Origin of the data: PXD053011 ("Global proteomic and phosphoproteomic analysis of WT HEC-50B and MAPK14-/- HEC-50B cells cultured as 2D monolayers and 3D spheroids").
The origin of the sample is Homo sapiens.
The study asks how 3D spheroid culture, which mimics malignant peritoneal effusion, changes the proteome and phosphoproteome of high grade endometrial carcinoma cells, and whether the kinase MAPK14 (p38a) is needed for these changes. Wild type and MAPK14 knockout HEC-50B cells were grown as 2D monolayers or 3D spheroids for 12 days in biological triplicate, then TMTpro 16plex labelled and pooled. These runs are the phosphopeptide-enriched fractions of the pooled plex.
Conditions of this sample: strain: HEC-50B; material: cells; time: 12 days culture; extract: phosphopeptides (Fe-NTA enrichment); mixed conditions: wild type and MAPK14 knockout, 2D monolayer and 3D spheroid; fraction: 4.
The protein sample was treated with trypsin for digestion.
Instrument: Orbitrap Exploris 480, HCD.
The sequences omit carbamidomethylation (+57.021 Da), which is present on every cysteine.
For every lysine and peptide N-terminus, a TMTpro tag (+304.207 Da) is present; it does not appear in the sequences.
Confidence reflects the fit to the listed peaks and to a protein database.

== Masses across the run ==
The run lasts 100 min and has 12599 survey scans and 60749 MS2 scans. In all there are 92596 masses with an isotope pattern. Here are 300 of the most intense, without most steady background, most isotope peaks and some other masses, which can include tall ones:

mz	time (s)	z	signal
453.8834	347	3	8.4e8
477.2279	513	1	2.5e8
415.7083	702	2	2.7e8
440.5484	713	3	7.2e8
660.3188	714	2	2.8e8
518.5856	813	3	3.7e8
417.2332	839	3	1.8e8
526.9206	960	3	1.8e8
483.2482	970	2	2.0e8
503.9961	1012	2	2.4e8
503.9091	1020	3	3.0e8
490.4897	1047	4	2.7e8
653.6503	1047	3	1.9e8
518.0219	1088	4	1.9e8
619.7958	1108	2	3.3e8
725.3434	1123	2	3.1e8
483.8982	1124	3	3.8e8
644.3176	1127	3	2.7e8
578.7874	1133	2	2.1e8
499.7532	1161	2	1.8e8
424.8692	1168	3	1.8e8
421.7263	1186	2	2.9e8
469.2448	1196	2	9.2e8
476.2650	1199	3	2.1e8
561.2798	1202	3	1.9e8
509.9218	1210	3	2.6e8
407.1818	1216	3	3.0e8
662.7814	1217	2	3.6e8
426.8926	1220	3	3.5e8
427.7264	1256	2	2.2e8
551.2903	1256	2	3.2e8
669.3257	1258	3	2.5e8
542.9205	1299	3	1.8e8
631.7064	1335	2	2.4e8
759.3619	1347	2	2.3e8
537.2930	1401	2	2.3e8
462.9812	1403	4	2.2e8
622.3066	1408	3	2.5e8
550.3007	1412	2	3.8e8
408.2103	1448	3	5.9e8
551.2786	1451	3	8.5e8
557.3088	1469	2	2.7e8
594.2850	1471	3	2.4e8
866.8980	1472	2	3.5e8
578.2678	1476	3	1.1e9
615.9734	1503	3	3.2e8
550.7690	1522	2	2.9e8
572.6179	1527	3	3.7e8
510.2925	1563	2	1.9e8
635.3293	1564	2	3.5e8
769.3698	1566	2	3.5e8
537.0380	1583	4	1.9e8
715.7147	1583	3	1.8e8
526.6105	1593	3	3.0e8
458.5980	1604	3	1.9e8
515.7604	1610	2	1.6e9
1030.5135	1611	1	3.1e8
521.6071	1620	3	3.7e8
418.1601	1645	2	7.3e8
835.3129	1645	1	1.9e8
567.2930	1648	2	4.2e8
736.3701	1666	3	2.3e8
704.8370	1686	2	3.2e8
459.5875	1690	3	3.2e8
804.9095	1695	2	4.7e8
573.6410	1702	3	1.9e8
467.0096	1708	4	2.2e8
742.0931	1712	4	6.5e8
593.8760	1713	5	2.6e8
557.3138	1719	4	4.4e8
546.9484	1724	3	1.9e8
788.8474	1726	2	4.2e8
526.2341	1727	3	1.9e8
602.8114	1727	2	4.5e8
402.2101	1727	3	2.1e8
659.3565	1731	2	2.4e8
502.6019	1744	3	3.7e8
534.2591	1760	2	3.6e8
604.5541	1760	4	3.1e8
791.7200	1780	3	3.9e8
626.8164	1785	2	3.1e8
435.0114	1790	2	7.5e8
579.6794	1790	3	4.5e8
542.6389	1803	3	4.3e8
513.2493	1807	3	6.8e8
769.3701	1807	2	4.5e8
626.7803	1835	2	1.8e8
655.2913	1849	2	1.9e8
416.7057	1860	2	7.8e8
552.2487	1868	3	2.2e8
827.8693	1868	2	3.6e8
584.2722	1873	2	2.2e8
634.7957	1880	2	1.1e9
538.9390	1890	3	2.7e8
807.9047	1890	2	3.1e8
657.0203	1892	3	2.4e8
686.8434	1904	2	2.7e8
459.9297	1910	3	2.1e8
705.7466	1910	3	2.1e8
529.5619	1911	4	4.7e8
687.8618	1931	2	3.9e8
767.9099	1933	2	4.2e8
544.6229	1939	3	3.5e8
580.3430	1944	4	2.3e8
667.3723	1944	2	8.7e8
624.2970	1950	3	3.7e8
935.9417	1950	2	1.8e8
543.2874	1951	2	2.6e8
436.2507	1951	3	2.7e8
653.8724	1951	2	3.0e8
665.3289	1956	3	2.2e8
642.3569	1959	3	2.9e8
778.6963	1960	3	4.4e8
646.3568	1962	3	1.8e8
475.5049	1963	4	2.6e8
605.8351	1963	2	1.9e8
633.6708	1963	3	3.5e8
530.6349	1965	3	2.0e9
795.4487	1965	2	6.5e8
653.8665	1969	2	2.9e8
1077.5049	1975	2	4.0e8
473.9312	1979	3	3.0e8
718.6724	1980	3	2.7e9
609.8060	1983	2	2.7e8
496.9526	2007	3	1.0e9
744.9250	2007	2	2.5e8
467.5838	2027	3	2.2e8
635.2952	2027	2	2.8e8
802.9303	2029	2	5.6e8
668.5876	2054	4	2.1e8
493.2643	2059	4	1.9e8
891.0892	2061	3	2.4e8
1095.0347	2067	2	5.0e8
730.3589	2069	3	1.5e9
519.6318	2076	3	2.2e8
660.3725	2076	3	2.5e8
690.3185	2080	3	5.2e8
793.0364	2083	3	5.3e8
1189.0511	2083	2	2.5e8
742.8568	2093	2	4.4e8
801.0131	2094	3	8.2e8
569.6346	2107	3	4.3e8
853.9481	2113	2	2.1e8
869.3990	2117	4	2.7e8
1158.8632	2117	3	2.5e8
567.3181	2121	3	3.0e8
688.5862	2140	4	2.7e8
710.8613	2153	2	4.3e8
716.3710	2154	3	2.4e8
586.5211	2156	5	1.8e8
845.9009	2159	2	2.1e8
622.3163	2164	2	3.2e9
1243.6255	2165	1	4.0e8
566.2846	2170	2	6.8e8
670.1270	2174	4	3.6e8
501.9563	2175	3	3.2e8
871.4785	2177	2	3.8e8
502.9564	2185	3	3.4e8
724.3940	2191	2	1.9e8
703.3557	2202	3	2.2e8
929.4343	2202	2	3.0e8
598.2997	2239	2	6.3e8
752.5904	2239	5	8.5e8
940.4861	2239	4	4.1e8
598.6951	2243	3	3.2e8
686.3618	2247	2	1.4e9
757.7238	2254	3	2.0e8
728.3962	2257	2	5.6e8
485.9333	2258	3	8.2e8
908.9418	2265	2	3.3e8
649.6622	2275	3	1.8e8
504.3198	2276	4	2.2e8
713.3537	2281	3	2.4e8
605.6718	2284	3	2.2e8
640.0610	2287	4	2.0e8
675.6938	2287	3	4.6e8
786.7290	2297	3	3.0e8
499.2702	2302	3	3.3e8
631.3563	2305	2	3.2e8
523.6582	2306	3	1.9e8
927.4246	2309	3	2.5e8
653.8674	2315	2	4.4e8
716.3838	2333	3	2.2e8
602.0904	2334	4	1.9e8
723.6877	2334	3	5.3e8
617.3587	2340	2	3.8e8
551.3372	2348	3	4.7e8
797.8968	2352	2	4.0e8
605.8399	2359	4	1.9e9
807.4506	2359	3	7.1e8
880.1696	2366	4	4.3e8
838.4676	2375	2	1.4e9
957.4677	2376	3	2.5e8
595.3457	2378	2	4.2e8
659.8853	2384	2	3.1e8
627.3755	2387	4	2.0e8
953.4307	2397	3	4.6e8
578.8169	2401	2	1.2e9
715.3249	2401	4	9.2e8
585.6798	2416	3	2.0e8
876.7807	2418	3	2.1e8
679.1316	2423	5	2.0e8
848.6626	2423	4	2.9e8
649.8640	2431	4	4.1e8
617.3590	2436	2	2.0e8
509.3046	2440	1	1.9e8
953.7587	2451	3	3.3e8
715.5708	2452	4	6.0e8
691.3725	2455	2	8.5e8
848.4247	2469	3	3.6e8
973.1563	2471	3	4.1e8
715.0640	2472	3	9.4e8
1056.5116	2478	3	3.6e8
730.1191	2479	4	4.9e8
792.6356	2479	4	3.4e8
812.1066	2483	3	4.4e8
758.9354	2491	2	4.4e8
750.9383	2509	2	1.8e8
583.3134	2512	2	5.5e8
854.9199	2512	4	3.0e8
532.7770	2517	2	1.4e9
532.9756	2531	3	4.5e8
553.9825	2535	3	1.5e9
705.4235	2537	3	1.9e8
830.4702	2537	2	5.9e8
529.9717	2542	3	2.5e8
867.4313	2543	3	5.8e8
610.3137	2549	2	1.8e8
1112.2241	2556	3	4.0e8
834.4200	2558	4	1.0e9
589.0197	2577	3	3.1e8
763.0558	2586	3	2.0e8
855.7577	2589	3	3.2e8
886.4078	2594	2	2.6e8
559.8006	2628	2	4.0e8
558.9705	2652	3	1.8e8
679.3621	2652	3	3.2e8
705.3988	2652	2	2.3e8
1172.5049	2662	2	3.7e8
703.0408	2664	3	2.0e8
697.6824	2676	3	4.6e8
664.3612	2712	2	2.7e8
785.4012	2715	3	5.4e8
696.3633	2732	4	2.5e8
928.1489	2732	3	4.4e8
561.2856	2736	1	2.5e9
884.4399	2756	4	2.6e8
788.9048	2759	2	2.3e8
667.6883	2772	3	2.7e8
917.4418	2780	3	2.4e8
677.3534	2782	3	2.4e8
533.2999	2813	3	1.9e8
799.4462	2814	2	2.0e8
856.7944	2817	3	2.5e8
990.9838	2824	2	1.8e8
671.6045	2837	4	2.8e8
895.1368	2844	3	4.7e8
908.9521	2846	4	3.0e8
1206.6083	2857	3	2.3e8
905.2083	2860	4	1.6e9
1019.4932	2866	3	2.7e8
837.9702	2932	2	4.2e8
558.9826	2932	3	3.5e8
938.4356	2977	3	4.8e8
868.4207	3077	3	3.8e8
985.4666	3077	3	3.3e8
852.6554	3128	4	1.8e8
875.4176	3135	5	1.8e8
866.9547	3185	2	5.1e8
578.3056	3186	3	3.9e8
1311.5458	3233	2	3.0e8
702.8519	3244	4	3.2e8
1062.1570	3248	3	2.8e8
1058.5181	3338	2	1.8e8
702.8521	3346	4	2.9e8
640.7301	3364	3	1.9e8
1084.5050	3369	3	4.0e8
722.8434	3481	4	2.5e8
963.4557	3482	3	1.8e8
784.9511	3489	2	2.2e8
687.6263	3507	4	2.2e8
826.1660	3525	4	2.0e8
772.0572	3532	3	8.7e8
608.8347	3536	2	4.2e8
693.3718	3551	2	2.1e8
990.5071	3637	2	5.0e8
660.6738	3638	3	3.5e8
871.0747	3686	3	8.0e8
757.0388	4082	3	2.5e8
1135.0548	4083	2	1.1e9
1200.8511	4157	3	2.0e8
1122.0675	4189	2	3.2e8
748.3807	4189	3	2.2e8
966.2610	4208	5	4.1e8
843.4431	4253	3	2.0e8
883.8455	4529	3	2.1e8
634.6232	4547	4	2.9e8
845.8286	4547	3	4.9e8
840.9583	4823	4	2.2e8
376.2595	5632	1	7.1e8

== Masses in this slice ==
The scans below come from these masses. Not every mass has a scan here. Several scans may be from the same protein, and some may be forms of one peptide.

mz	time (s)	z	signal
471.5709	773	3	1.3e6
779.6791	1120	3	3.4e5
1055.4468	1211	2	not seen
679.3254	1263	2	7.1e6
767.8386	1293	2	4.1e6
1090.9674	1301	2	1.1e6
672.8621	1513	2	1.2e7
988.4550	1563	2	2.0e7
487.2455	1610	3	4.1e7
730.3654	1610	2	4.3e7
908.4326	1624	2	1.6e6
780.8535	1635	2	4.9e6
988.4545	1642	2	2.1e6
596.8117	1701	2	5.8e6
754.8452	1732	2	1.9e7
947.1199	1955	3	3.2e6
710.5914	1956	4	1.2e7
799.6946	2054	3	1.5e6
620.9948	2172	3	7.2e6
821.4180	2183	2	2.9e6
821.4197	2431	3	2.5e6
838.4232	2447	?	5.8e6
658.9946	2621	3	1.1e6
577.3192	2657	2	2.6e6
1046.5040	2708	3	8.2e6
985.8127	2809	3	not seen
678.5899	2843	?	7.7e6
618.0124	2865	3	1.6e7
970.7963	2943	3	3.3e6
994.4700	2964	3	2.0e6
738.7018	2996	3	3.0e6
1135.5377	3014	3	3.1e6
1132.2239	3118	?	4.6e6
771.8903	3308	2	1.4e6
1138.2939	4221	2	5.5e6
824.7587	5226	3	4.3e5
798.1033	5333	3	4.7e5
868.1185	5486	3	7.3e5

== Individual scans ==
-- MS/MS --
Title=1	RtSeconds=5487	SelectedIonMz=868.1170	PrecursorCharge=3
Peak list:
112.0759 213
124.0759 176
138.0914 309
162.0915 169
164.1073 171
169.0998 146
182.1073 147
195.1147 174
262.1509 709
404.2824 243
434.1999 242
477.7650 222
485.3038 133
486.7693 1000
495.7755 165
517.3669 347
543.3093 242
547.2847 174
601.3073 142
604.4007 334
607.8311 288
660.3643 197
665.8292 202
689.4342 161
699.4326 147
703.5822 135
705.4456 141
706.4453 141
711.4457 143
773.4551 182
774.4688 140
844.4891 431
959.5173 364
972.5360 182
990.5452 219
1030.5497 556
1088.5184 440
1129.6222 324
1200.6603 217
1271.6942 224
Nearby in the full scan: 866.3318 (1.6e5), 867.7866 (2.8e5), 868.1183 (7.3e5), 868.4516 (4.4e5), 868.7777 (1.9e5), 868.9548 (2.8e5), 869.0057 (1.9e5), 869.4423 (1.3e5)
Peptide matches:
* VLSTS(ph)TDLEAAVADALLLGDSR as its M+1 isotope | fair
* VLSTST(ph)DLEAAVADALLLGDSR as its M+1 isotope | speculative
Positional isomers that this scan does not fully resolve.
Matched peaks under the best match: y2 at 262.15; b1 at 404.28; y4 at 434.20; b2 at 517.37; y5 at 547.28; b3 at 604.40; y6 at 660.36; b4 at 705.45; b4+i at 706.45; y7 at 773.46; b5-98 at 774.47; y8 at 844.49; y9 at 959.52; b7-98 at 990.55; y10 at 1030.55; b7 at 1088.52; y11 at 1129.62; y12 at 1200.66; y13 at 1271.69

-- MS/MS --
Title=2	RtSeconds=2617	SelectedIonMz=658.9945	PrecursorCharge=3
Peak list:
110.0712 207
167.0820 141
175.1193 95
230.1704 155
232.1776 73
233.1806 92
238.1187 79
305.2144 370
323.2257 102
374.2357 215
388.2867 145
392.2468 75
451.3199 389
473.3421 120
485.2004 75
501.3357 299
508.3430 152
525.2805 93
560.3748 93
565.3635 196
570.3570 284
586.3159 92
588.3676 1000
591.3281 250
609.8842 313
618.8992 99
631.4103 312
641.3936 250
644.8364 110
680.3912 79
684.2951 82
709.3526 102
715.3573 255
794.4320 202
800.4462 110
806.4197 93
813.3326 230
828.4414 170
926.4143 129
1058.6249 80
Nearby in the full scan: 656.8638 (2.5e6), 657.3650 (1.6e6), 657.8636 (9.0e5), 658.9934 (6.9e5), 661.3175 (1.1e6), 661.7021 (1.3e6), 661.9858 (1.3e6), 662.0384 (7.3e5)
Peptide matches:
* S(ph)PDELPSAGGDGGK | firm
Matched peaks: tag ion at 305.21; y1 at 451.32; int. PSAGGD at 485.20; y2 at 508.34; y9^2 at 525.28; y3 at 565.36; b3-98 at 586.32; y4 at 680.39; b3 at 684.30; b4-98 at 715.36; y6 at 794.43; b4 at 813.33; b5-98 at 828.44; b5 at 926.41

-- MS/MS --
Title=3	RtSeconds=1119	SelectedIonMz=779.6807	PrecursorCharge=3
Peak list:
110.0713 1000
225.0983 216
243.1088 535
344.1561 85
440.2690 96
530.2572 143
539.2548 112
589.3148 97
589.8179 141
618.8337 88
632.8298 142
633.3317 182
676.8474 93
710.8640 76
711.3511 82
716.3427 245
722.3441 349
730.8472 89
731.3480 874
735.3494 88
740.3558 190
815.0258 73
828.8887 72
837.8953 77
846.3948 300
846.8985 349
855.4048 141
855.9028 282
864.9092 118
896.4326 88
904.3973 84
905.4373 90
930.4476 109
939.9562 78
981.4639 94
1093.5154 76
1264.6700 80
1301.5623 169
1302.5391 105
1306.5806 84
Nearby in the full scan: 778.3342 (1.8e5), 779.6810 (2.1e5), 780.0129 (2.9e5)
Peptide matches:
* RAQTTNSNSSS(ph)SSDVSTHS | tentative
* RAQTTNSNSS(ph)SSSDVSTHS | speculative
* RAQTTNSNSSSS(ph)SDVSTHS | speculative
* RAQTTNSNSSSSS(ph)DVSTHS | speculative
Positional isomers that this scan does not fully resolve.
Matched peaks under the best match: Imm-H at 110.07; y2-18 at 225.10; y2 at 243.11; y3 at 344.16; y5 at 530.26; b8^2 at 589.31; b8^2+i at 589.82; b9^2 at 632.83; b9^2+i at 633.33; b11-98^2 at 710.86; b14-98^2 at 855.40; b14-98^2+i at 855.90; b14^2 at 904.40; b9 at 1264.67

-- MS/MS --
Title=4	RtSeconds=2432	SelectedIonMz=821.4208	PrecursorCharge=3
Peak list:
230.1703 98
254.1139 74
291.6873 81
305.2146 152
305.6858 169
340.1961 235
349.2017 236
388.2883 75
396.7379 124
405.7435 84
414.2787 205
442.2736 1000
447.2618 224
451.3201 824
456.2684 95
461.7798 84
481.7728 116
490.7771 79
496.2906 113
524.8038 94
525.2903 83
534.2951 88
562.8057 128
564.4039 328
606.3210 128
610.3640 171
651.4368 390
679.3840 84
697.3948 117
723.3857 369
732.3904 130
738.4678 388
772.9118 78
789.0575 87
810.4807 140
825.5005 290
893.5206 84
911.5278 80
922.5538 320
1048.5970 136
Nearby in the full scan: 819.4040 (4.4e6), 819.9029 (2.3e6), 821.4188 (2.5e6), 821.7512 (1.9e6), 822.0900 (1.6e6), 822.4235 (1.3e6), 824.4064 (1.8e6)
Peptide matches:
* HPASLTS(ph)SGSSGSPSSSIK | fair
* HPASLTSS(ph)GSSGSPSSSIK | speculative
Positional isomers that this scan does not fully resolve.
Matched peaks under the best match: tag ion at 305.21; b3^2 at 305.69; b4-18^2 at 340.20; b4^2 at 349.20; b5-18^2 at 396.74; b5^2 at 405.74; a1 at 414.28; b1 at 442.27; b6-18^2 at 447.26; y1 at 451.32; b6^2 at 456.27; y6^2 at 461.78; b7-98^2 at 490.78; y7-18^2 at 496.29; y8-18^2 at 524.80; y8-17^2 at 525.29; b8-98^2 at 534.30; b9-98^2 at 562.81; y2 at 564.40; b10-98^2 at 606.32; b3 at 610.36; y3 at 651.44; b4-18 at 679.38; b4 at 697.39; y4 at 738.47; b5 at 810.48; y5 at 825.50; b6-18 at 893.52; b6 at 911.53; y6 at 922.55; y8-18 at 1048.60

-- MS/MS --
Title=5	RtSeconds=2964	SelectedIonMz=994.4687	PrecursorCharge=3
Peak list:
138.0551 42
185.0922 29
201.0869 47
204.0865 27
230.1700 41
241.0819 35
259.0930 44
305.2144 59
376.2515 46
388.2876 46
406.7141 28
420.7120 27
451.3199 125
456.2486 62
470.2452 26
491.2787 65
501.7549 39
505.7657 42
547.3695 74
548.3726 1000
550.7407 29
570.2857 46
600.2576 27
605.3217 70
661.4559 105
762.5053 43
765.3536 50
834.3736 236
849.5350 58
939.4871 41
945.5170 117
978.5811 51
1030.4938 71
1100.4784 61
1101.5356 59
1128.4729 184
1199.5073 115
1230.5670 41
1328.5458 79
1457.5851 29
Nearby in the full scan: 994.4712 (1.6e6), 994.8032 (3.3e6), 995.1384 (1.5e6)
Peptide matches:
* ADNCS(ph)PVAEEETTGSAESTLPK | firm
Matched peaks: int. AE at 201.09; int. EE-18 at 241.08; int. EE at 259.09; tag ion at 305.21; b1 at 376.25; y1 at 451.32; b2 at 491.28; y2 at 548.37; b3 at 605.32; y3 at 661.46; y4 at 762.51; b4 at 765.35; b5-98 at 834.37; y5 at 849.54; y6 at 978.58; b7-98 at 1030.49; a7 at 1100.48; b8-98 at 1101.54; b7 at 1128.47; b8 at 1199.51; b9-98 at 1230.57; b9 at 1328.55; b10 at 1457.59

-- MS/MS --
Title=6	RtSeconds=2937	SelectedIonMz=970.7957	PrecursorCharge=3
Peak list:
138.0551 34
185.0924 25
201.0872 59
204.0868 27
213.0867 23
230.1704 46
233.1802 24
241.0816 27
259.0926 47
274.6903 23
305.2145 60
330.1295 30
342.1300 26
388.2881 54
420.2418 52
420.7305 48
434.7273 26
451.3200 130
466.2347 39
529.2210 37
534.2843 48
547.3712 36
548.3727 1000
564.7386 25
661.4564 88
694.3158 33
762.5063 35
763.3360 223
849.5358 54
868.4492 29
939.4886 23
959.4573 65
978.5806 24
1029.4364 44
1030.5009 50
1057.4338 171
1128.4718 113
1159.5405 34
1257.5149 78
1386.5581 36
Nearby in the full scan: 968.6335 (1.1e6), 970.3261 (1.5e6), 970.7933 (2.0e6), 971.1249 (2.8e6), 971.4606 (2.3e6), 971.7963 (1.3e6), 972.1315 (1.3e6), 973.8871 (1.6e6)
Compared with scan 5, this peptide measures about 71.02 Da lighter. Recurring here: scan 5's y1, y2, y3, y4, y5 and y6. Moved by the same mass: that scan's b7 to 1057.43 (b6 here), b8 to 1128.47 (b7 here), b9 to 1257.51 (b8 here), b10 to 1386.56 (b9 here).
Peptide matches:
* DNCS(ph)PVAEEETTGSAESTLPK | firm
Matched peaks: int. AE at 201.09; int. EE-18 at 241.08; int. EE at 259.09; y2^2 at 274.69; tag ion at 305.21; int. AEE at 330.13; b1 at 420.24; y1 at 451.32; b2 at 534.28; y2 at 548.37; y3 at 661.46; b3 at 694.32; y4 at 762.51; b4-98 at 763.34; y5 at 849.54; b6-98 at 959.46; y6 at 978.58; a6 at 1029.44; b7-98 at 1030.50; b6 at 1057.43; b7 at 1128.47; b8-98 at 1159.54; b8 at 1257.51; b9 at 1386.56

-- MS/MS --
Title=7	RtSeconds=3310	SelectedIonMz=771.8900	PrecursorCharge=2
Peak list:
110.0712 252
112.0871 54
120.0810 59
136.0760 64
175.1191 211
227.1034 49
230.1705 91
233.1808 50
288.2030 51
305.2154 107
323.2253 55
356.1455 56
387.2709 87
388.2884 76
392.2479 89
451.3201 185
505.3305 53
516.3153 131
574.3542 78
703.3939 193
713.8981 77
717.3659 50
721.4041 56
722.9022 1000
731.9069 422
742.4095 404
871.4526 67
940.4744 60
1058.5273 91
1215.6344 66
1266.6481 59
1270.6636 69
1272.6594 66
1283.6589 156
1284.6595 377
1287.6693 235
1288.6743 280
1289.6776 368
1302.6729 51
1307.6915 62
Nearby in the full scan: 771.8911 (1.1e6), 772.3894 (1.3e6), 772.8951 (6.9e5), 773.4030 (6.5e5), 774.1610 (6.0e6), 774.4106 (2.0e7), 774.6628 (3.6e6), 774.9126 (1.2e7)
Peptide matches:
* SLS(ph)EPEELVR | firm
Matched peaks: Imm-R-17 at 112.09; y1 at 175.12; int. EP at 227.10; tag ion at 305.22; int. EPE at 356.15; y3 at 387.27; b1 at 392.25; b2 at 505.33; y4 at 516.32; b3-98 at 574.35; b4-98 at 703.39; parent-98^2 at 722.90; y6 at 742.41; y7 at 871.45; y8-98 at 940.47; b7-98 at 1058.53

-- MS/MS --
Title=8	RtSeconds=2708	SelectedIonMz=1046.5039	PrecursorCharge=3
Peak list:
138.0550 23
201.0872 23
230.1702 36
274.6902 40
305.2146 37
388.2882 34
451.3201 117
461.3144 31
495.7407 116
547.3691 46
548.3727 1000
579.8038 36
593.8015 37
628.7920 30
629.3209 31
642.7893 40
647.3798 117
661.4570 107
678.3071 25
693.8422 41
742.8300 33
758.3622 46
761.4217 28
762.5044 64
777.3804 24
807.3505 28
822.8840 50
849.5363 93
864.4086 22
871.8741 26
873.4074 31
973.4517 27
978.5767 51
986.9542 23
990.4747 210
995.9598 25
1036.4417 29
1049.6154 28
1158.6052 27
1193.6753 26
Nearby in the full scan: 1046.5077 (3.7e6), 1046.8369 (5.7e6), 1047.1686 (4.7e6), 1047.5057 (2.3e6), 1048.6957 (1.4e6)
Compared with scan 5, this peptide measures about 156.11 Da heavier. Recurring here: scan 5's y1, y2, y3, y4, y5 and y6. Shifted by that mass: scan 5's b2 to 647.38 (b3 here), b3 to 761.42 (b4 here).
Peptide matches:
* RADNCS(ph)PVAEEETTGSAESTLPK | firm
Matched peaks: int. AE at 201.09; y2^2 at 274.69; tag ion at 305.21; y1 at 451.32; b1 at 461.31; b6-98^2 at 495.74; y2 at 548.37; b8-98^2 at 593.80; b9-98^2 at 629.32; b8^2 at 642.79; b3 at 647.38; y3 at 661.46; b9^2 at 678.31; b10-98^2 at 693.84; b10^2 at 742.83; b11-98^2 at 758.36; b4 at 761.42; y4 at 762.50; b11^2 at 807.35; b12-98^2 at 822.88; y5 at 849.54; b12^2 at 871.87; b13-98^2 at 873.41; y6 at 978.58; b6-98 at 990.47; b16-98^2 at 995.96; b16-17^2 at 1036.44; y7 at 1049.62; y9 at 1193.68

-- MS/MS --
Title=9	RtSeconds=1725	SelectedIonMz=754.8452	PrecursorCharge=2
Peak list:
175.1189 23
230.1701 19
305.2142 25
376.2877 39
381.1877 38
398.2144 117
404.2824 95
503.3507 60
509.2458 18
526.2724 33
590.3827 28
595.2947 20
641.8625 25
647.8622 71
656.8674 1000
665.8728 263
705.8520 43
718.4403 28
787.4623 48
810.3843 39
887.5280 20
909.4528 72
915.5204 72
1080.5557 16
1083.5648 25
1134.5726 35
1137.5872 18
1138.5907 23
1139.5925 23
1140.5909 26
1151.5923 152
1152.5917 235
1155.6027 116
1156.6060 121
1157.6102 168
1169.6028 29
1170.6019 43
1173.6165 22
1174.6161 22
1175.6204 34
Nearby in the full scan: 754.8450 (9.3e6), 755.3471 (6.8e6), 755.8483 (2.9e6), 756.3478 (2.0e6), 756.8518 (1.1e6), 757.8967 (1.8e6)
Peptide matches:
* VVSQS(ph)QPGS(ph)R | firm
Matched peaks: y1 at 175.12; tag ion at 305.21; a1 at 376.29; y4-98 at 398.21; b1 at 404.28; b2 at 503.35; y5-98 at 526.27; b3 at 590.38; parent-98^2 at 705.85; b4 at 718.44; b5-98 at 787.46; b6-98 at 915.52

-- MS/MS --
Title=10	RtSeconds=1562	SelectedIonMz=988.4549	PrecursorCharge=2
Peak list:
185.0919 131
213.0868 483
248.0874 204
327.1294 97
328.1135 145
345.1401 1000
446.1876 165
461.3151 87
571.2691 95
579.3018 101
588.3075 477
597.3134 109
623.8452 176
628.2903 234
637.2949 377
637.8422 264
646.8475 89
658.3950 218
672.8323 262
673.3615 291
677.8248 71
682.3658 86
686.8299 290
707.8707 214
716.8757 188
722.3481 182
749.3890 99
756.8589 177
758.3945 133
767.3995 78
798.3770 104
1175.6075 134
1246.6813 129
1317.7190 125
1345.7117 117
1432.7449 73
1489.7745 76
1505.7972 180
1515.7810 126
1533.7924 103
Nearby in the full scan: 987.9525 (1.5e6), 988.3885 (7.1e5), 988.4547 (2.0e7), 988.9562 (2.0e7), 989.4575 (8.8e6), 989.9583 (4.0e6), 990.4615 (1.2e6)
Peptide matches:
* RQS(ph)SGSATNVASTPDN | tentative
* RQSSGSAT(ph)NVASTPDN | speculative
* RQSSGS(ph)ATNVASTPDN | speculative
* RQSS(ph)GSATNVASTPDN | speculative
Positional isomers that this scan does not fully resolve.
Matched peaks under the best match: int. PD-28 at 185.09; int. PD at 213.09; y2 at 248.09; y3-18 at 327.13; y3-17 at 328.11; y3 at 345.14; y4 at 446.19; b1 at 461.32; b8-18^2 at 571.27; b9-98^2 at 588.31; b9-18^2 at 628.29; b9^2 at 637.29; b10-98^2 at 637.84; b3-98 at 658.40; b11-98^2 at 673.36; b10-18^2 at 677.82; b10^2 at 686.83; b12-98^2 at 716.88; b11^2 at 722.35; b12-18^2 at 756.86; b13-98^2 at 767.40; b9-98 at 1175.61; b11-98 at 1345.71; b12-98 at 1432.74; b13-98 at 1533.79

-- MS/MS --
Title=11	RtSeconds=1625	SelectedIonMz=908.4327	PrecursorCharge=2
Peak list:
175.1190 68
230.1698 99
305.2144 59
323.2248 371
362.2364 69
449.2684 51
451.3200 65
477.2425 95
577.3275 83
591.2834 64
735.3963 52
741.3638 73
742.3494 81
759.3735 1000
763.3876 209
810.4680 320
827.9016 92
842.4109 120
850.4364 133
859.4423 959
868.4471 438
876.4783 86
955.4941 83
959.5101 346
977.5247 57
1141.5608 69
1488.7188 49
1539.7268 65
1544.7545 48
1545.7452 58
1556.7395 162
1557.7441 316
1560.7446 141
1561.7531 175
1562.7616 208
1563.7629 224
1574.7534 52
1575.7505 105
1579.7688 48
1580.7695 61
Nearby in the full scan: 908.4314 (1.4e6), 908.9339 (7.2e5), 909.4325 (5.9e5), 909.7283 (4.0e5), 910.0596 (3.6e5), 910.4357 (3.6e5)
Peptide matches:
* GSQGELT(ph)PANSQSR | firm
Matched peaks: y1 at 175.12; tag ion at 305.21; b1 at 362.24; b2 at 449.27; y4 at 477.24; b3 at 577.33; y5 at 591.28; a5 at 735.40; y7-18 at 741.36; y7-17 at 742.35; y7 at 759.37; b5 at 763.39; y8-98 at 842.41; parent-98^2 at 859.44; b6 at 876.48; y9-98 at 955.49; b7-98 at 959.51; y11-98 at 1141.56

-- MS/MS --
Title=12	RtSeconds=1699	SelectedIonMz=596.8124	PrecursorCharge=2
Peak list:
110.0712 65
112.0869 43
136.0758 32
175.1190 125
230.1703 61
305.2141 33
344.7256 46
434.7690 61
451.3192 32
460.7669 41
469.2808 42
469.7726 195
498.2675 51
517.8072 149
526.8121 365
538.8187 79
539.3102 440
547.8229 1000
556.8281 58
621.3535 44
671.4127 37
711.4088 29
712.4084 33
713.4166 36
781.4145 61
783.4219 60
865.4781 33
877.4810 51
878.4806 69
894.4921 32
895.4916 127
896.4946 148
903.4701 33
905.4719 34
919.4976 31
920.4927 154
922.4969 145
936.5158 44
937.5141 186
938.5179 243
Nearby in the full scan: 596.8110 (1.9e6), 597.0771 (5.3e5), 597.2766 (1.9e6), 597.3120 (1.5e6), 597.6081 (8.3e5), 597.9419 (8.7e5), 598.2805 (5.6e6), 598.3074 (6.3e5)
Peptide matches:
* GIGRYS(ph)R | fair
* GIGRY(ph)SR | speculative
Positional isomers that this scan does not fully resolve.
Matched peaks under the best match: Imm-R-17 at 112.09; Imm-Y at 136.08; y1 at 175.12; tag ion at 305.21; b4^2 at 344.73; b6-98^2 at 460.77; parent-98^2 at 547.82; b4-17 at 671.41

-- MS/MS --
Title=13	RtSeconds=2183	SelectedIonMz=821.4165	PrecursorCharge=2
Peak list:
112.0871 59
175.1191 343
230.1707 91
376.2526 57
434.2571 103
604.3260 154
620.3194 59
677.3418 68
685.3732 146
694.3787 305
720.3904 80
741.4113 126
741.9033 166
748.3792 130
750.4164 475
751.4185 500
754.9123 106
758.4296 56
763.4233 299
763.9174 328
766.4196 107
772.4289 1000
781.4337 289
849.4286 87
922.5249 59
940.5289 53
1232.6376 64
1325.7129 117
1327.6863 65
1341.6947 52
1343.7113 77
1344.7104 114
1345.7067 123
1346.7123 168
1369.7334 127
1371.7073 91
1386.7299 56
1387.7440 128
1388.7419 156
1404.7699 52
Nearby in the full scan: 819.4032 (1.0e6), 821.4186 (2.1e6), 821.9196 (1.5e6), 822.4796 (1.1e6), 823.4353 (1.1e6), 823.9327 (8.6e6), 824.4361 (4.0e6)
Peptide matches:
* ETS(ph)PNRIGLDR | fair
* ET(ph)SPNRIGLDR | speculative
Positional isomers that this scan does not fully resolve.
Matched peaks under the best match: Imm-R-17 at 112.09; y1 at 175.12; b1 at 434.26; b3-98 at 604.33; b10-98^2 at 685.37; parent-98^2 at 772.43; y8-18 at 922.52; y8 at 940.53; b10-98 at 1369.73

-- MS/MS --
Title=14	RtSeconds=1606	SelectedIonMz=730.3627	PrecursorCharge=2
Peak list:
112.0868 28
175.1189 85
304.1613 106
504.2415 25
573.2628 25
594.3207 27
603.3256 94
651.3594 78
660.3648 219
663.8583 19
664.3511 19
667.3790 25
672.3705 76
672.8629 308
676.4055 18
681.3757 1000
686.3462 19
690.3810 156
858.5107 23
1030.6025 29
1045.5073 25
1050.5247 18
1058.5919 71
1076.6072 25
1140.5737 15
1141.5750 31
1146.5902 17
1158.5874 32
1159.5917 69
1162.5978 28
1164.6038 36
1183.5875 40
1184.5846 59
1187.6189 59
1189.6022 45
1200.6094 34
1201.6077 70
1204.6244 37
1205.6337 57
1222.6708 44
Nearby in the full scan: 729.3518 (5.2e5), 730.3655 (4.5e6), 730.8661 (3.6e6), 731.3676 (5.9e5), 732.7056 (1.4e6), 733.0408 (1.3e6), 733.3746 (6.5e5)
Peptide matches:
* AGSRLS(ph)AEER | firm
Matched peaks: Imm-R-17 at 112.09; y1 at 175.12; y2 at 304.16; y4 at 504.24; y5-98 at 573.26; b9-98^2 at 594.32; b4 at 676.41; parent-98^2 at 681.38; y6-98 at 686.35; b6-98 at 858.51; b8-98 at 1058.59; b9-98 at 1187.62

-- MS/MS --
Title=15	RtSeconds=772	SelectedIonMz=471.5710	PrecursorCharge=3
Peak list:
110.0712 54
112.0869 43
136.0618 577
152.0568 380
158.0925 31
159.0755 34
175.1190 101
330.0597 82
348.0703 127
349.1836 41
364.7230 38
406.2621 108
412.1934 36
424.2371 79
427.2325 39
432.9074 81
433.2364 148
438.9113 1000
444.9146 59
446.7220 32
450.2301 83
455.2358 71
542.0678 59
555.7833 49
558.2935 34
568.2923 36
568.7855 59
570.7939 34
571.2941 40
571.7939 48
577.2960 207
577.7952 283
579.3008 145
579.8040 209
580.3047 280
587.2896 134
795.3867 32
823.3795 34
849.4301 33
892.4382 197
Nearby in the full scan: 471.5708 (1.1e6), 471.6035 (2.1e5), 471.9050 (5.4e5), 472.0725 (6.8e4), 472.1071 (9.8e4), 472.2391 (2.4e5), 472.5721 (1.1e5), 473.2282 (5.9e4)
Peptide matches:
* TPS(ph)RHTSSR | firm
Matched peaks: Imm-H at 110.07; Imm-R-17 at 112.09; y1-17 at 158.09; y1 at 175.12; y3 at 349.18; b4-98^2 at 364.72; b1 at 406.26; parent-98^3 at 438.91; y4 at 450.23; y8-98^2 at 455.24; y5 at 587.29

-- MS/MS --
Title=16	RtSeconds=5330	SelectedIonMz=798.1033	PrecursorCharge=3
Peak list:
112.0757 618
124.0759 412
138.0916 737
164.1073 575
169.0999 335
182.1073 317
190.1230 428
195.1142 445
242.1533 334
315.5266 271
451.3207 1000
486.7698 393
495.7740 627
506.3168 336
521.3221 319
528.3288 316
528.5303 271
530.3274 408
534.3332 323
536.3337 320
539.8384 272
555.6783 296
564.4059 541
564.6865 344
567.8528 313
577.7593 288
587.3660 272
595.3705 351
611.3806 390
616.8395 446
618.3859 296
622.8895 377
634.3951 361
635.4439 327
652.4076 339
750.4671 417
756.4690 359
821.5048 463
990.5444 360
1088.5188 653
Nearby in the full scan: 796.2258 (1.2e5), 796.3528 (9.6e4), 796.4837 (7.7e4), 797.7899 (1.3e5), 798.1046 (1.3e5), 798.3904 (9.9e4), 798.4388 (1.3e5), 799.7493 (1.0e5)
Peptide matches:
* VLS(ph)TSTDLEAAVADALK | speculative
* VLST(ph)STDLEAAVADALK | speculative
* VLSTS(ph)TDLEAAVADALK | speculative
Positional isomers that this scan does not fully resolve.
Matched peaks under the best match: y1 at 451.32; y2 at 564.41; y3 at 635.44; y4 at 750.47; y5 at 821.50; b7-98 at 990.54; b7 at 1088.52

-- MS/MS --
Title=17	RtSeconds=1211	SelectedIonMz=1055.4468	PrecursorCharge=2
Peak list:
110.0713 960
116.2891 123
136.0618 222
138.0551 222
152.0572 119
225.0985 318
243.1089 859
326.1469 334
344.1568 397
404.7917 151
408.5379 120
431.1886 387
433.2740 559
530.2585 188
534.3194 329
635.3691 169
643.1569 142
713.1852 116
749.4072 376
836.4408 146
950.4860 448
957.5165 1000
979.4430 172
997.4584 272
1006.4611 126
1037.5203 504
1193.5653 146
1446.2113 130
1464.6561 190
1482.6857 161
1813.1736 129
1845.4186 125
Peptide matches:
* QTTNSNSSS(ph)SSDVSTHS | speculative
* QTTNSNSSSSS(ph)DVSTHS | speculative
* QTTNSNSS(ph)SSSDVSTHS | speculative
* QTTNSNSSSS(ph)SDVSTHS | speculative
Positional isomers that this scan does not fully resolve.
Matched peaks under the best match: Imm-H at 110.07; y2-18 at 225.10; y2 at 243.11; y3-18 at 326.15; y3 at 344.16; y4 at 431.19; b1 at 433.27; y5 at 530.26; b2 at 534.32; b3 at 635.37; b4 at 749.41; b5 at 836.44; b6 at 950.49; parent-98^2 at 1006.46; b7 at 1037.52; b9-98 at 1193.57

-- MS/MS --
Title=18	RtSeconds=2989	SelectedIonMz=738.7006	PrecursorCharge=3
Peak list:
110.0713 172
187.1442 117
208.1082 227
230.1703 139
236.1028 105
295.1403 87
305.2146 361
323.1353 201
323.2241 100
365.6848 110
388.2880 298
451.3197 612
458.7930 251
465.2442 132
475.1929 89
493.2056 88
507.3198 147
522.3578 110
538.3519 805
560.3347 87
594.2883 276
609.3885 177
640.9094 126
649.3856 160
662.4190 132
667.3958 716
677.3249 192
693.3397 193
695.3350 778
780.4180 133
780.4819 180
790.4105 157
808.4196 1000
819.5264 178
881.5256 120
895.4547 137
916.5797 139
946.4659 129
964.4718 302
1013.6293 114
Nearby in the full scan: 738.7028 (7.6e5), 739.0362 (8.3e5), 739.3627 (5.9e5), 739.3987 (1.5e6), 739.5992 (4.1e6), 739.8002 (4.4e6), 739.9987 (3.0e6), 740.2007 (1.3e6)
Peptide matches:
* CETISS(ph)PSSTLESK | good
* CETISSPS(ph)STLESK | speculative
Positional isomers that this scan does not fully resolve.
Matched peaks under the best match: tag ion at 305.21; y1 at 451.32; b1 at 465.24; y2 at 538.35; b2 at 594.29; y3-18 at 649.39; y3 at 667.40; b3-18 at 677.32; b3 at 695.34; y4 at 780.48; b4-18 at 790.41; b4 at 808.42; y5 at 881.53; b5 at 895.45; b6-98 at 964.47

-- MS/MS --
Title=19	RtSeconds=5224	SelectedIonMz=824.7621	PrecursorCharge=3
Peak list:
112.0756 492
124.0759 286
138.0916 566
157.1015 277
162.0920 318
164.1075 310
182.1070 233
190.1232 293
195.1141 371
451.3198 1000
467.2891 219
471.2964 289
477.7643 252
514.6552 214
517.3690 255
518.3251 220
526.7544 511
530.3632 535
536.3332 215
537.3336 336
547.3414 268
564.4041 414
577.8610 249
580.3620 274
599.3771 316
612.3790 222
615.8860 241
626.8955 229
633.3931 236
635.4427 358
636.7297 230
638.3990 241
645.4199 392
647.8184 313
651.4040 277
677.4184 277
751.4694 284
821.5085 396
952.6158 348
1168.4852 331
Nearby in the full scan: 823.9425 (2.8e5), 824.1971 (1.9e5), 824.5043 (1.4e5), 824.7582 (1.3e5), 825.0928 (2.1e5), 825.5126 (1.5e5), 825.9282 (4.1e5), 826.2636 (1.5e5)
Peptide matches:
* VLS(ph)TS(ph)TDLEAAVADALK | speculative
* VLST(ph)S(ph)TDLEAAVADALK | speculative
* VLS(ph)T(ph)STDLEAAVADALK | speculative
* VLS(ph)TST(ph)DLEAAVADALK | speculative
Positional isomers that this scan does not fully resolve.
Matched peaks under the best match: y1 at 451.32; b2 at 517.37; y2 at 564.40; y3 at 635.44; y5 at 821.51; b7 at 1168.49

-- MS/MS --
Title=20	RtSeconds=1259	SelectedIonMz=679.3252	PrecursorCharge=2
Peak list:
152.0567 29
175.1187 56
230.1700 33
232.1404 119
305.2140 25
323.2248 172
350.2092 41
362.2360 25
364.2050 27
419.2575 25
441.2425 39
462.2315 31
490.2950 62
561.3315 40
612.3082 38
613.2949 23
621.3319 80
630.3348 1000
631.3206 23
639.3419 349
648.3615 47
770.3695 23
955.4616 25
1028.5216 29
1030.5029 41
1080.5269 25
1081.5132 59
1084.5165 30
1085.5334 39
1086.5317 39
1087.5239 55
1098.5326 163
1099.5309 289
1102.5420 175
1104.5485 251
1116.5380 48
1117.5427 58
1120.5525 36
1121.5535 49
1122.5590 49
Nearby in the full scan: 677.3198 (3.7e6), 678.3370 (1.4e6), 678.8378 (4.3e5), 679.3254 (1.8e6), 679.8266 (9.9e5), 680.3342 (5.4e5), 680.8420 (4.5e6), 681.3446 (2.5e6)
Peptide matches:
* GGAAS(ph)PATEGR | good
Matched peaks: y1 at 175.12; y2 at 232.14; tag ion at 305.21; b1 at 362.24; b2 at 419.26; y4 at 462.23; b3 at 490.30; b4 at 561.33; y6-18 at 612.31; y6-17 at 613.29; parent-98^2 at 630.33

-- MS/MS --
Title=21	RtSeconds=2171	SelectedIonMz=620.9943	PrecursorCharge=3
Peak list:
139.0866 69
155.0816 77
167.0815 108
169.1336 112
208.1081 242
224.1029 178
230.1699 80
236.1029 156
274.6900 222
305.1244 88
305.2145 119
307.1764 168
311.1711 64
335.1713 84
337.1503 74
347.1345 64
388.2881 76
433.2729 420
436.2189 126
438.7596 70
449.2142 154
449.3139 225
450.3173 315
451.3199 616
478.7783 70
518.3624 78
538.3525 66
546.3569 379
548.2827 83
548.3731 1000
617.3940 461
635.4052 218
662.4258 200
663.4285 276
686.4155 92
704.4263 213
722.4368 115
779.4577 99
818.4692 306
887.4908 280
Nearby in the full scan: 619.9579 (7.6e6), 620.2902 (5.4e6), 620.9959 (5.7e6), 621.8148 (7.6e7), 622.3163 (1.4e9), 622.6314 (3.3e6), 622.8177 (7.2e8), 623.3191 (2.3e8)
Peptide matches:
* QIASNS(ph)PGSSPK | firm
Matched peaks: int. PG at 155.08; y2^2 at 274.69; tag ion at 305.21; b1 at 433.27; y6^2 at 438.76; y1 at 451.32; a2 at 518.36; b2 at 546.36; y2 at 548.37; b3 at 617.39; y3 at 635.41; b4-18 at 686.42; b4 at 704.43; y4 at 722.44; y5 at 779.46; b5 at 818.47; b6-98 at 887.49

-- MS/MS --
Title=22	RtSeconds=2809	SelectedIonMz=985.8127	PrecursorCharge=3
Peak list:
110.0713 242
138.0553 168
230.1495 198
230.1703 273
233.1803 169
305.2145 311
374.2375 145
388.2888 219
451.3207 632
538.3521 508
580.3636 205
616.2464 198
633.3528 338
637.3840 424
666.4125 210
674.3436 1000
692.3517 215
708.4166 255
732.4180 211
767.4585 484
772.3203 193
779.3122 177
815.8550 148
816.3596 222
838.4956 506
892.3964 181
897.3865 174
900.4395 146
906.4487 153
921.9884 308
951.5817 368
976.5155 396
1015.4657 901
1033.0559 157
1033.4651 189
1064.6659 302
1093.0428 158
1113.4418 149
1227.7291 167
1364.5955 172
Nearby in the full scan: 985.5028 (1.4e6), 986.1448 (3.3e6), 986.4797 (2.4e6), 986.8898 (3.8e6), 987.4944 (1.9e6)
Peptide matches:
* S(ph)QGDPEDPHDEHYLLATQSK | good
Matched peaks: Imm-H at 110.07; tag ion at 305.21; y1 at 451.32; y2 at 538.35; int. PHDEH at 616.25; y3 at 666.41; b4-98 at 674.34; y4 at 767.46; b4 at 772.32; int. PHDEHY at 779.31; b12-98^2 at 815.86; b12-98^2+i at 816.36; y5 at 838.50; b13-98^2 at 897.39; b6-98 at 900.44; y13^2 at 921.99; y6 at 951.58; b7-98 at 1015.47; y7 at 1064.67; b7 at 1113.44; y8 at 1227.73; b10-98 at 1364.60

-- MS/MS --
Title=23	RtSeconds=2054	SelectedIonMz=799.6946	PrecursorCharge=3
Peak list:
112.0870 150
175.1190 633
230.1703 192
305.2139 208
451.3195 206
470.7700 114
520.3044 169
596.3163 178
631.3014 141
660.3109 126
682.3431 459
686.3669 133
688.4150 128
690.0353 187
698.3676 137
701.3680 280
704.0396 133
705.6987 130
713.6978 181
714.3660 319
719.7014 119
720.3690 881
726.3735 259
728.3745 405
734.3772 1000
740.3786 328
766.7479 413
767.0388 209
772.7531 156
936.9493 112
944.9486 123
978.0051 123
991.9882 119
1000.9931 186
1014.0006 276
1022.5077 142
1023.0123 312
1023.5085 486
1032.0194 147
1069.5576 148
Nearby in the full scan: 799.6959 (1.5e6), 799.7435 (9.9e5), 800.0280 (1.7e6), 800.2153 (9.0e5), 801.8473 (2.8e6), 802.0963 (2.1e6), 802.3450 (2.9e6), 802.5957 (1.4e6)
Peptide matches:
* SQGCS(ph)RETS(ph)PNRIGLDR | tentative
* SQGCSRET(ph)S(ph)PNRIGLDR | speculative
* S(ph)QGCSRETS(ph)PNRIGLDR | speculative
Positional isomers that this scan does not fully resolve.
Matched peaks under the best match: Imm-R-17 at 112.09; y1 at 175.12; tag ion at 305.21; y8^2 at 470.77; b2 at 520.30; y11-18^2 at 660.31; y12-98^2 at 698.37; parent-98^3 at 767.04

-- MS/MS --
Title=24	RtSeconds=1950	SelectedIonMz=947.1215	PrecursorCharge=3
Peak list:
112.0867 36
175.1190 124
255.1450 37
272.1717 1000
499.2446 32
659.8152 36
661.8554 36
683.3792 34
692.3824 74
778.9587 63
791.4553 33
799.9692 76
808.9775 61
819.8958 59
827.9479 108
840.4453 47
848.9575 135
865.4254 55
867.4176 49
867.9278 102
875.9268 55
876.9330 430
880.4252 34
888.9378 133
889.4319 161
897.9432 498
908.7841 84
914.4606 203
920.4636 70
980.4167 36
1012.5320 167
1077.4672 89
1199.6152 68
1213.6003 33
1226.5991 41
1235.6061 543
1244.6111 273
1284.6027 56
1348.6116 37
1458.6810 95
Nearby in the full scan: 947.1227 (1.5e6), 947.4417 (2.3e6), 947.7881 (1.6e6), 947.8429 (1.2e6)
Peptide matches:
* ACRPPGS(ph)PGRAPPPTPAPSGCDPR | good
Matched peaks: Imm-R-17 at 112.09; y1 at 175.12; y2-17 at 255.15; y2 at 272.17; b10-98^2 at 661.86; b3 at 692.38; y17^2 at 865.43; parent-98^3 at 914.46; b7-98 at 1012.53; b22-98^2 at 1235.61; b22^2 at 1284.60

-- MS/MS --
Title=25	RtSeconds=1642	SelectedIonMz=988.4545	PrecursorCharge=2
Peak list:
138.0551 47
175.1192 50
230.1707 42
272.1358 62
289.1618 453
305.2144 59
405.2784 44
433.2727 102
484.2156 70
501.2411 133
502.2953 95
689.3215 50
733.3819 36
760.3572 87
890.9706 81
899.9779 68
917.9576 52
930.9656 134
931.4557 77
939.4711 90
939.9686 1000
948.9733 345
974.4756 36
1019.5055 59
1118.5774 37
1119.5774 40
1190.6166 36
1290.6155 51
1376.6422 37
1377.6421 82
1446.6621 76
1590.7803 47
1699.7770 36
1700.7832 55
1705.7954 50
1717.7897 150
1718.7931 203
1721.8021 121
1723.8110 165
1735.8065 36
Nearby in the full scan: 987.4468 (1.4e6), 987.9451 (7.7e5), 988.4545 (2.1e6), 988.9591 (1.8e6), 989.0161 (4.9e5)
Peptide matches:
* QS(ph)SGSATNVASTPDNR | good
Matched peaks: y1 at 175.12; y2-17 at 272.14; y2 at 289.16; tag ion at 305.21; a1 at 405.28; b1 at 433.27; y4-17 at 484.22; y4 at 501.24; b2-98 at 502.30; y6 at 689.32; b5-98 at 733.38; y7 at 760.36; parent-98^2 at 939.47; b8-98 at 1019.51; b9-98 at 1118.58; b9-98+i at 1119.58; y14 at 1376.64

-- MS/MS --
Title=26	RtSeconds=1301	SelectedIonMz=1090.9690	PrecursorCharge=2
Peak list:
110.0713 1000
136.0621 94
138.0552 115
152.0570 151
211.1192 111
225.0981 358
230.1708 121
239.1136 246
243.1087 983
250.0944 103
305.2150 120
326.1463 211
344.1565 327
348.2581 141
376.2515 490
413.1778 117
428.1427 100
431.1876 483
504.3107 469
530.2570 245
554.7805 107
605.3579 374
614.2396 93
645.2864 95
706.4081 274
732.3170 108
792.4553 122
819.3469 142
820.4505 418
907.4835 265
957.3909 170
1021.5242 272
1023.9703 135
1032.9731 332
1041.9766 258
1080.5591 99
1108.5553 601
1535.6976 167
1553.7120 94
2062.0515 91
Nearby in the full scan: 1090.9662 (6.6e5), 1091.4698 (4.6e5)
Peptide matches:
* AQTTNSNSSS(ph)SSDVSTHS | fair
* AQTTNSNSS(ph)SSSDVSTHS | speculative
Positional isomers that this scan does not fully resolve.
Matched peaks under the best match: Imm-H at 110.07; int. TH-28 at 211.12; y2-18 at 225.10; int. TH at 239.11; y2 at 243.11; tag ion at 305.22; y3-18 at 326.15; y3 at 344.16; a1 at 348.26; b1 at 376.25; y4-18 at 413.18; y4 at 431.19; b2 at 504.31; y5 at 530.26; b3 at 605.36; y6 at 645.29; b4 at 706.41; y7 at 732.32; a5 at 792.46; y8 at 819.35; b5 at 820.45; b6 at 907.48; b7 at 1021.52; parent-98^2 at 1041.98; a8 at 1080.56; b8 at 1108.56; b13-98 at 1553.71

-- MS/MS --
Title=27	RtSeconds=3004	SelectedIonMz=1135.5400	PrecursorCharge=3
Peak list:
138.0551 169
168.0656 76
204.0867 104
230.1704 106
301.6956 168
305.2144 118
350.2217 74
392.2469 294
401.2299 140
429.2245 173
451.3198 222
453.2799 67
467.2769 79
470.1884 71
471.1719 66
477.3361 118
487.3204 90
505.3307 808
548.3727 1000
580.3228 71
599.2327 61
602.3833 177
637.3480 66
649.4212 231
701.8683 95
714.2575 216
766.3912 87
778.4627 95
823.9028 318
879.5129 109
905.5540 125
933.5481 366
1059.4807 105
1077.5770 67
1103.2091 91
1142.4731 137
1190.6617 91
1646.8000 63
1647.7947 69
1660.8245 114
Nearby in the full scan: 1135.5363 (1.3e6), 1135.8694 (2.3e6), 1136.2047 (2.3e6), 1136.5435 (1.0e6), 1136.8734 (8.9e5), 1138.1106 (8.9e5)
Peptide matches: unassigned

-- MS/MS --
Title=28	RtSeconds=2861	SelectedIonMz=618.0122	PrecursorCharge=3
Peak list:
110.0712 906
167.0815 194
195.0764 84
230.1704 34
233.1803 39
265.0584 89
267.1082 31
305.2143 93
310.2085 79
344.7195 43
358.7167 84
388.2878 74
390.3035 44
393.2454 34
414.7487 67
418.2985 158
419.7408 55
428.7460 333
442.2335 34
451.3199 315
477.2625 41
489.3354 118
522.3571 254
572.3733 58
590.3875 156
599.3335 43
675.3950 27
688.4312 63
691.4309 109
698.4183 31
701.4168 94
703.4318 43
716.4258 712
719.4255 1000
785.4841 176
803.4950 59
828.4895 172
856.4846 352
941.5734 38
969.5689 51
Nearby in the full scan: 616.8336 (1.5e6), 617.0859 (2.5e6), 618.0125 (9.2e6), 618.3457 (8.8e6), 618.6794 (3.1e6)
Peptide matches:
* IATEHIPS(ph)PAK | firm
Matched peaks: Imm-H at 110.07; int. PS(ph) at 265.06; int. EH at 267.11; tag ion at 305.21; y3^2 at 310.21; y4-98^2 at 344.72; a1 at 390.30; y5-98^2 at 393.25; b1 at 418.30; b5-18^2 at 419.74; b5^2 at 428.75; y5^2 at 442.23; y1 at 451.32; b2 at 489.34; y2 at 522.36; b3-18 at 572.37; b3 at 590.39; y4-98 at 688.43; a4 at 691.43; b4-18 at 701.42; b4 at 719.43; y5-98 at 785.48; a5 at 828.49; b5 at 856.48; a6 at 941.57; b6 at 969.57

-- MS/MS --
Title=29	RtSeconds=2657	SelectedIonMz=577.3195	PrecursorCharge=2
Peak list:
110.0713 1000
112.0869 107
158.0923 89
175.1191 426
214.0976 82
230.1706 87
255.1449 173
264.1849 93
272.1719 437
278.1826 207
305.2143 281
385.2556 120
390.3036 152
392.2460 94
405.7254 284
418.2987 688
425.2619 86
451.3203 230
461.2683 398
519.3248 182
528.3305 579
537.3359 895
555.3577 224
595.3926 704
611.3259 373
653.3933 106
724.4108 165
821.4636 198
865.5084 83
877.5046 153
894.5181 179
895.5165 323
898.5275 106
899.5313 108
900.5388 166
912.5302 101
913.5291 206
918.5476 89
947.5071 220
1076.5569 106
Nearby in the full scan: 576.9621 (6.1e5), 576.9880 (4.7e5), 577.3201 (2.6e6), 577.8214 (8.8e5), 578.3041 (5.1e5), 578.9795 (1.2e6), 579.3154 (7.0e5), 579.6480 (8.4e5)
Peptide matches:
* SS(ph)PLLPR | firm
Matched peaks: Imm-R-17 at 112.09; y1-17 at 158.09; y1 at 175.12; y2-17 at 255.14; y2 at 272.17; tag ion at 305.21; y3 at 385.26; b1 at 392.25; b2-98 at 461.27; parent-98^2 at 528.33; y5 at 595.39

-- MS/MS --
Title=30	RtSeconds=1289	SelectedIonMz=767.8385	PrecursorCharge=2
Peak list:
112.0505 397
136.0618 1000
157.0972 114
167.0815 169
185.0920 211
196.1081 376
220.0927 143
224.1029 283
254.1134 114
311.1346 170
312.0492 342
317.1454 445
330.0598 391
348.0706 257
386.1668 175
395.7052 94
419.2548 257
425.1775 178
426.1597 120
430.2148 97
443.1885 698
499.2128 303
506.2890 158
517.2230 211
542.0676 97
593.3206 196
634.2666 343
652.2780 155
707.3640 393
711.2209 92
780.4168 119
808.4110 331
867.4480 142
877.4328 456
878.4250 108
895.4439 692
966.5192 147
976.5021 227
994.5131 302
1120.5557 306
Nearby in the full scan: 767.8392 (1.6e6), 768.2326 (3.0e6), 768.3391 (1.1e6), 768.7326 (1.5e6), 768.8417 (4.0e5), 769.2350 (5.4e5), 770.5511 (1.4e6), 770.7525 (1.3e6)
Peptide matches:
* NSSNTSVGS(ph)PSN | firm
Matched peaks: int. VG at 157.10; int. PS-18 at 167.08; int. PS at 185.09; y2 at 220.09; y3 at 317.15; y4-98 at 386.17; b1 at 419.25; y5-98 at 443.19; b2 at 506.29; b3 at 593.32; b4 at 707.36; a5 at 780.42; b5 at 808.41; a6 at 867.45; b6-18 at 877.43; b6-17 at 878.43; b6 at 895.44; a7 at 966.52; b7-18 at 976.50; b7 at 994.51; b9-98 at 1120.56

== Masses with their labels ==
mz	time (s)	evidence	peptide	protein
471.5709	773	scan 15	TPS(ph)RHTSSR	CLASP1
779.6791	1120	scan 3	RAQTTNSNSSS(ph)SSDVSTHS (site uncertain)	CLASP1
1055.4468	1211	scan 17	QTTNSNSSS(ph)SSDVSTHS (site uncertain)	CLASP1
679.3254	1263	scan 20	GGAAS(ph)PATEGR	CLASP1
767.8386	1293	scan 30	NSSNTSVGS(ph)PSN	CLASP1
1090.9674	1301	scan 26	AQTTNSNSSS(ph)SSDVSTHS (site uncertain)	CLASP1
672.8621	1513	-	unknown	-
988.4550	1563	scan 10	RQS(ph)SGSATNVASTPDN (site uncertain)	CLASP1
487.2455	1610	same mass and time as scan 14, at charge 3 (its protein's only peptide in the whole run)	AGSRLS(ph)AEER	STX12 (rests on one peptide)
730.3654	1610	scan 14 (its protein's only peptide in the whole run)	AGSRLS(ph)AEER	STX12 (rests on one peptide)
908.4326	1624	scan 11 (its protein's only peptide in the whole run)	GSQGELT(ph)PANSQSR	GPS1 (rests on one peptide)
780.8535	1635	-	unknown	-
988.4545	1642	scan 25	QS(ph)SGSATNVASTPDNR	CLASP1
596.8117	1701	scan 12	GIGRYS(ph)R (site uncertain)	RPL6
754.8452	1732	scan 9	VVSQS(ph)QPGS(ph)R	a variant or close relative of CLASP1
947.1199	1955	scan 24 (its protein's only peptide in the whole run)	ACRPPGS(ph)PGRAPPPTPAPSGCDPR	PPP1R3D (rests on one peptide)
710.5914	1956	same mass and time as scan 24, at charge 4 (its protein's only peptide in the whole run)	ACRPPGS(ph)PGRAPPPTPAPSGCDPR	PPP1R3D (rests on one peptide)
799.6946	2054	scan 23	SQGCS(ph)RETS(ph)PNRIGLDR (only a guess)	a variant or close relative of CLASP1, if the peptide is right
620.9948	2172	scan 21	QIASNS(ph)PGSSPK	TANC1
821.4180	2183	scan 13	ETS(ph)PNRIGLDR (site uncertain)	a variant or close relative of CLASP1
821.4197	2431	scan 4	HPASLTS(ph)SGSSGSPSSSIK (site uncertain)	TANC1
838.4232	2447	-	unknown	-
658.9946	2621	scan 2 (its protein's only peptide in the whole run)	S(ph)PDELPSAGGDGGK	DIAPH1 (rests on one peptide)
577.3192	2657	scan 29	SS(ph)PLLPR	TANC1 (or a close relative)
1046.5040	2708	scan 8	RADNCS(ph)PVAEEETTGSAESTLPK	TANC1
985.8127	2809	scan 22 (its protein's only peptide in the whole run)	S(ph)QGDPEDPHDEHYLLATQSK	ACTR8 (rests on one peptide)
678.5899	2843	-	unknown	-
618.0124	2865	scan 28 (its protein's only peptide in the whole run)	IATEHIPS(ph)PAK	HMGCS1 (rests on one peptide)
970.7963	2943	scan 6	DNCS(ph)PVAEEETTGSAESTLPK	TANC1
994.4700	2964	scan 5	ADNCS(ph)PVAEEETTGSAESTLPK	TANC1
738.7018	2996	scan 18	CETISS(ph)PSSTLESK (site uncertain)	TANC1
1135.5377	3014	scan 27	unknown	-
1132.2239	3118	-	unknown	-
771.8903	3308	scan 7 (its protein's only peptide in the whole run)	SLS(ph)EPEELVR	FAM53A (rests on one peptide)
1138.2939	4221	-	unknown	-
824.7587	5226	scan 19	VLS(ph)TS(ph)TDLEAAVADALK (only a guess)	CLASP1, if the peptide is right
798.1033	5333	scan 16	VLS(ph)TSTDLEAAVADALK (site uncertain)	CLASP1
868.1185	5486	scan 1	VLSTS(ph)TDLEAAVADALLLGDSR as its M+1 isotope (site uncertain)	a variant or close relative of CLASP1

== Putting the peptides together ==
- Scans 1, 3, 9, 10, 13, 15, 16, 17, 20, 25, 26 and 30: 12 peptides of CLIP-associating protein 1 (CLASP1, Q7Z460) or of its close relatives. Scans 19 and 23 may belong here too.
- Scans 4, 5, 6, 8, 18, 21 and 29: 7 peptides of Protein TANC1 (TANC1, Q9C0D5). These scans cover residues 66-72, 209-222, 265-287, 439-450 and 1656-1674 of its 1861 residues. 1 of the peptides could also come from a close relative.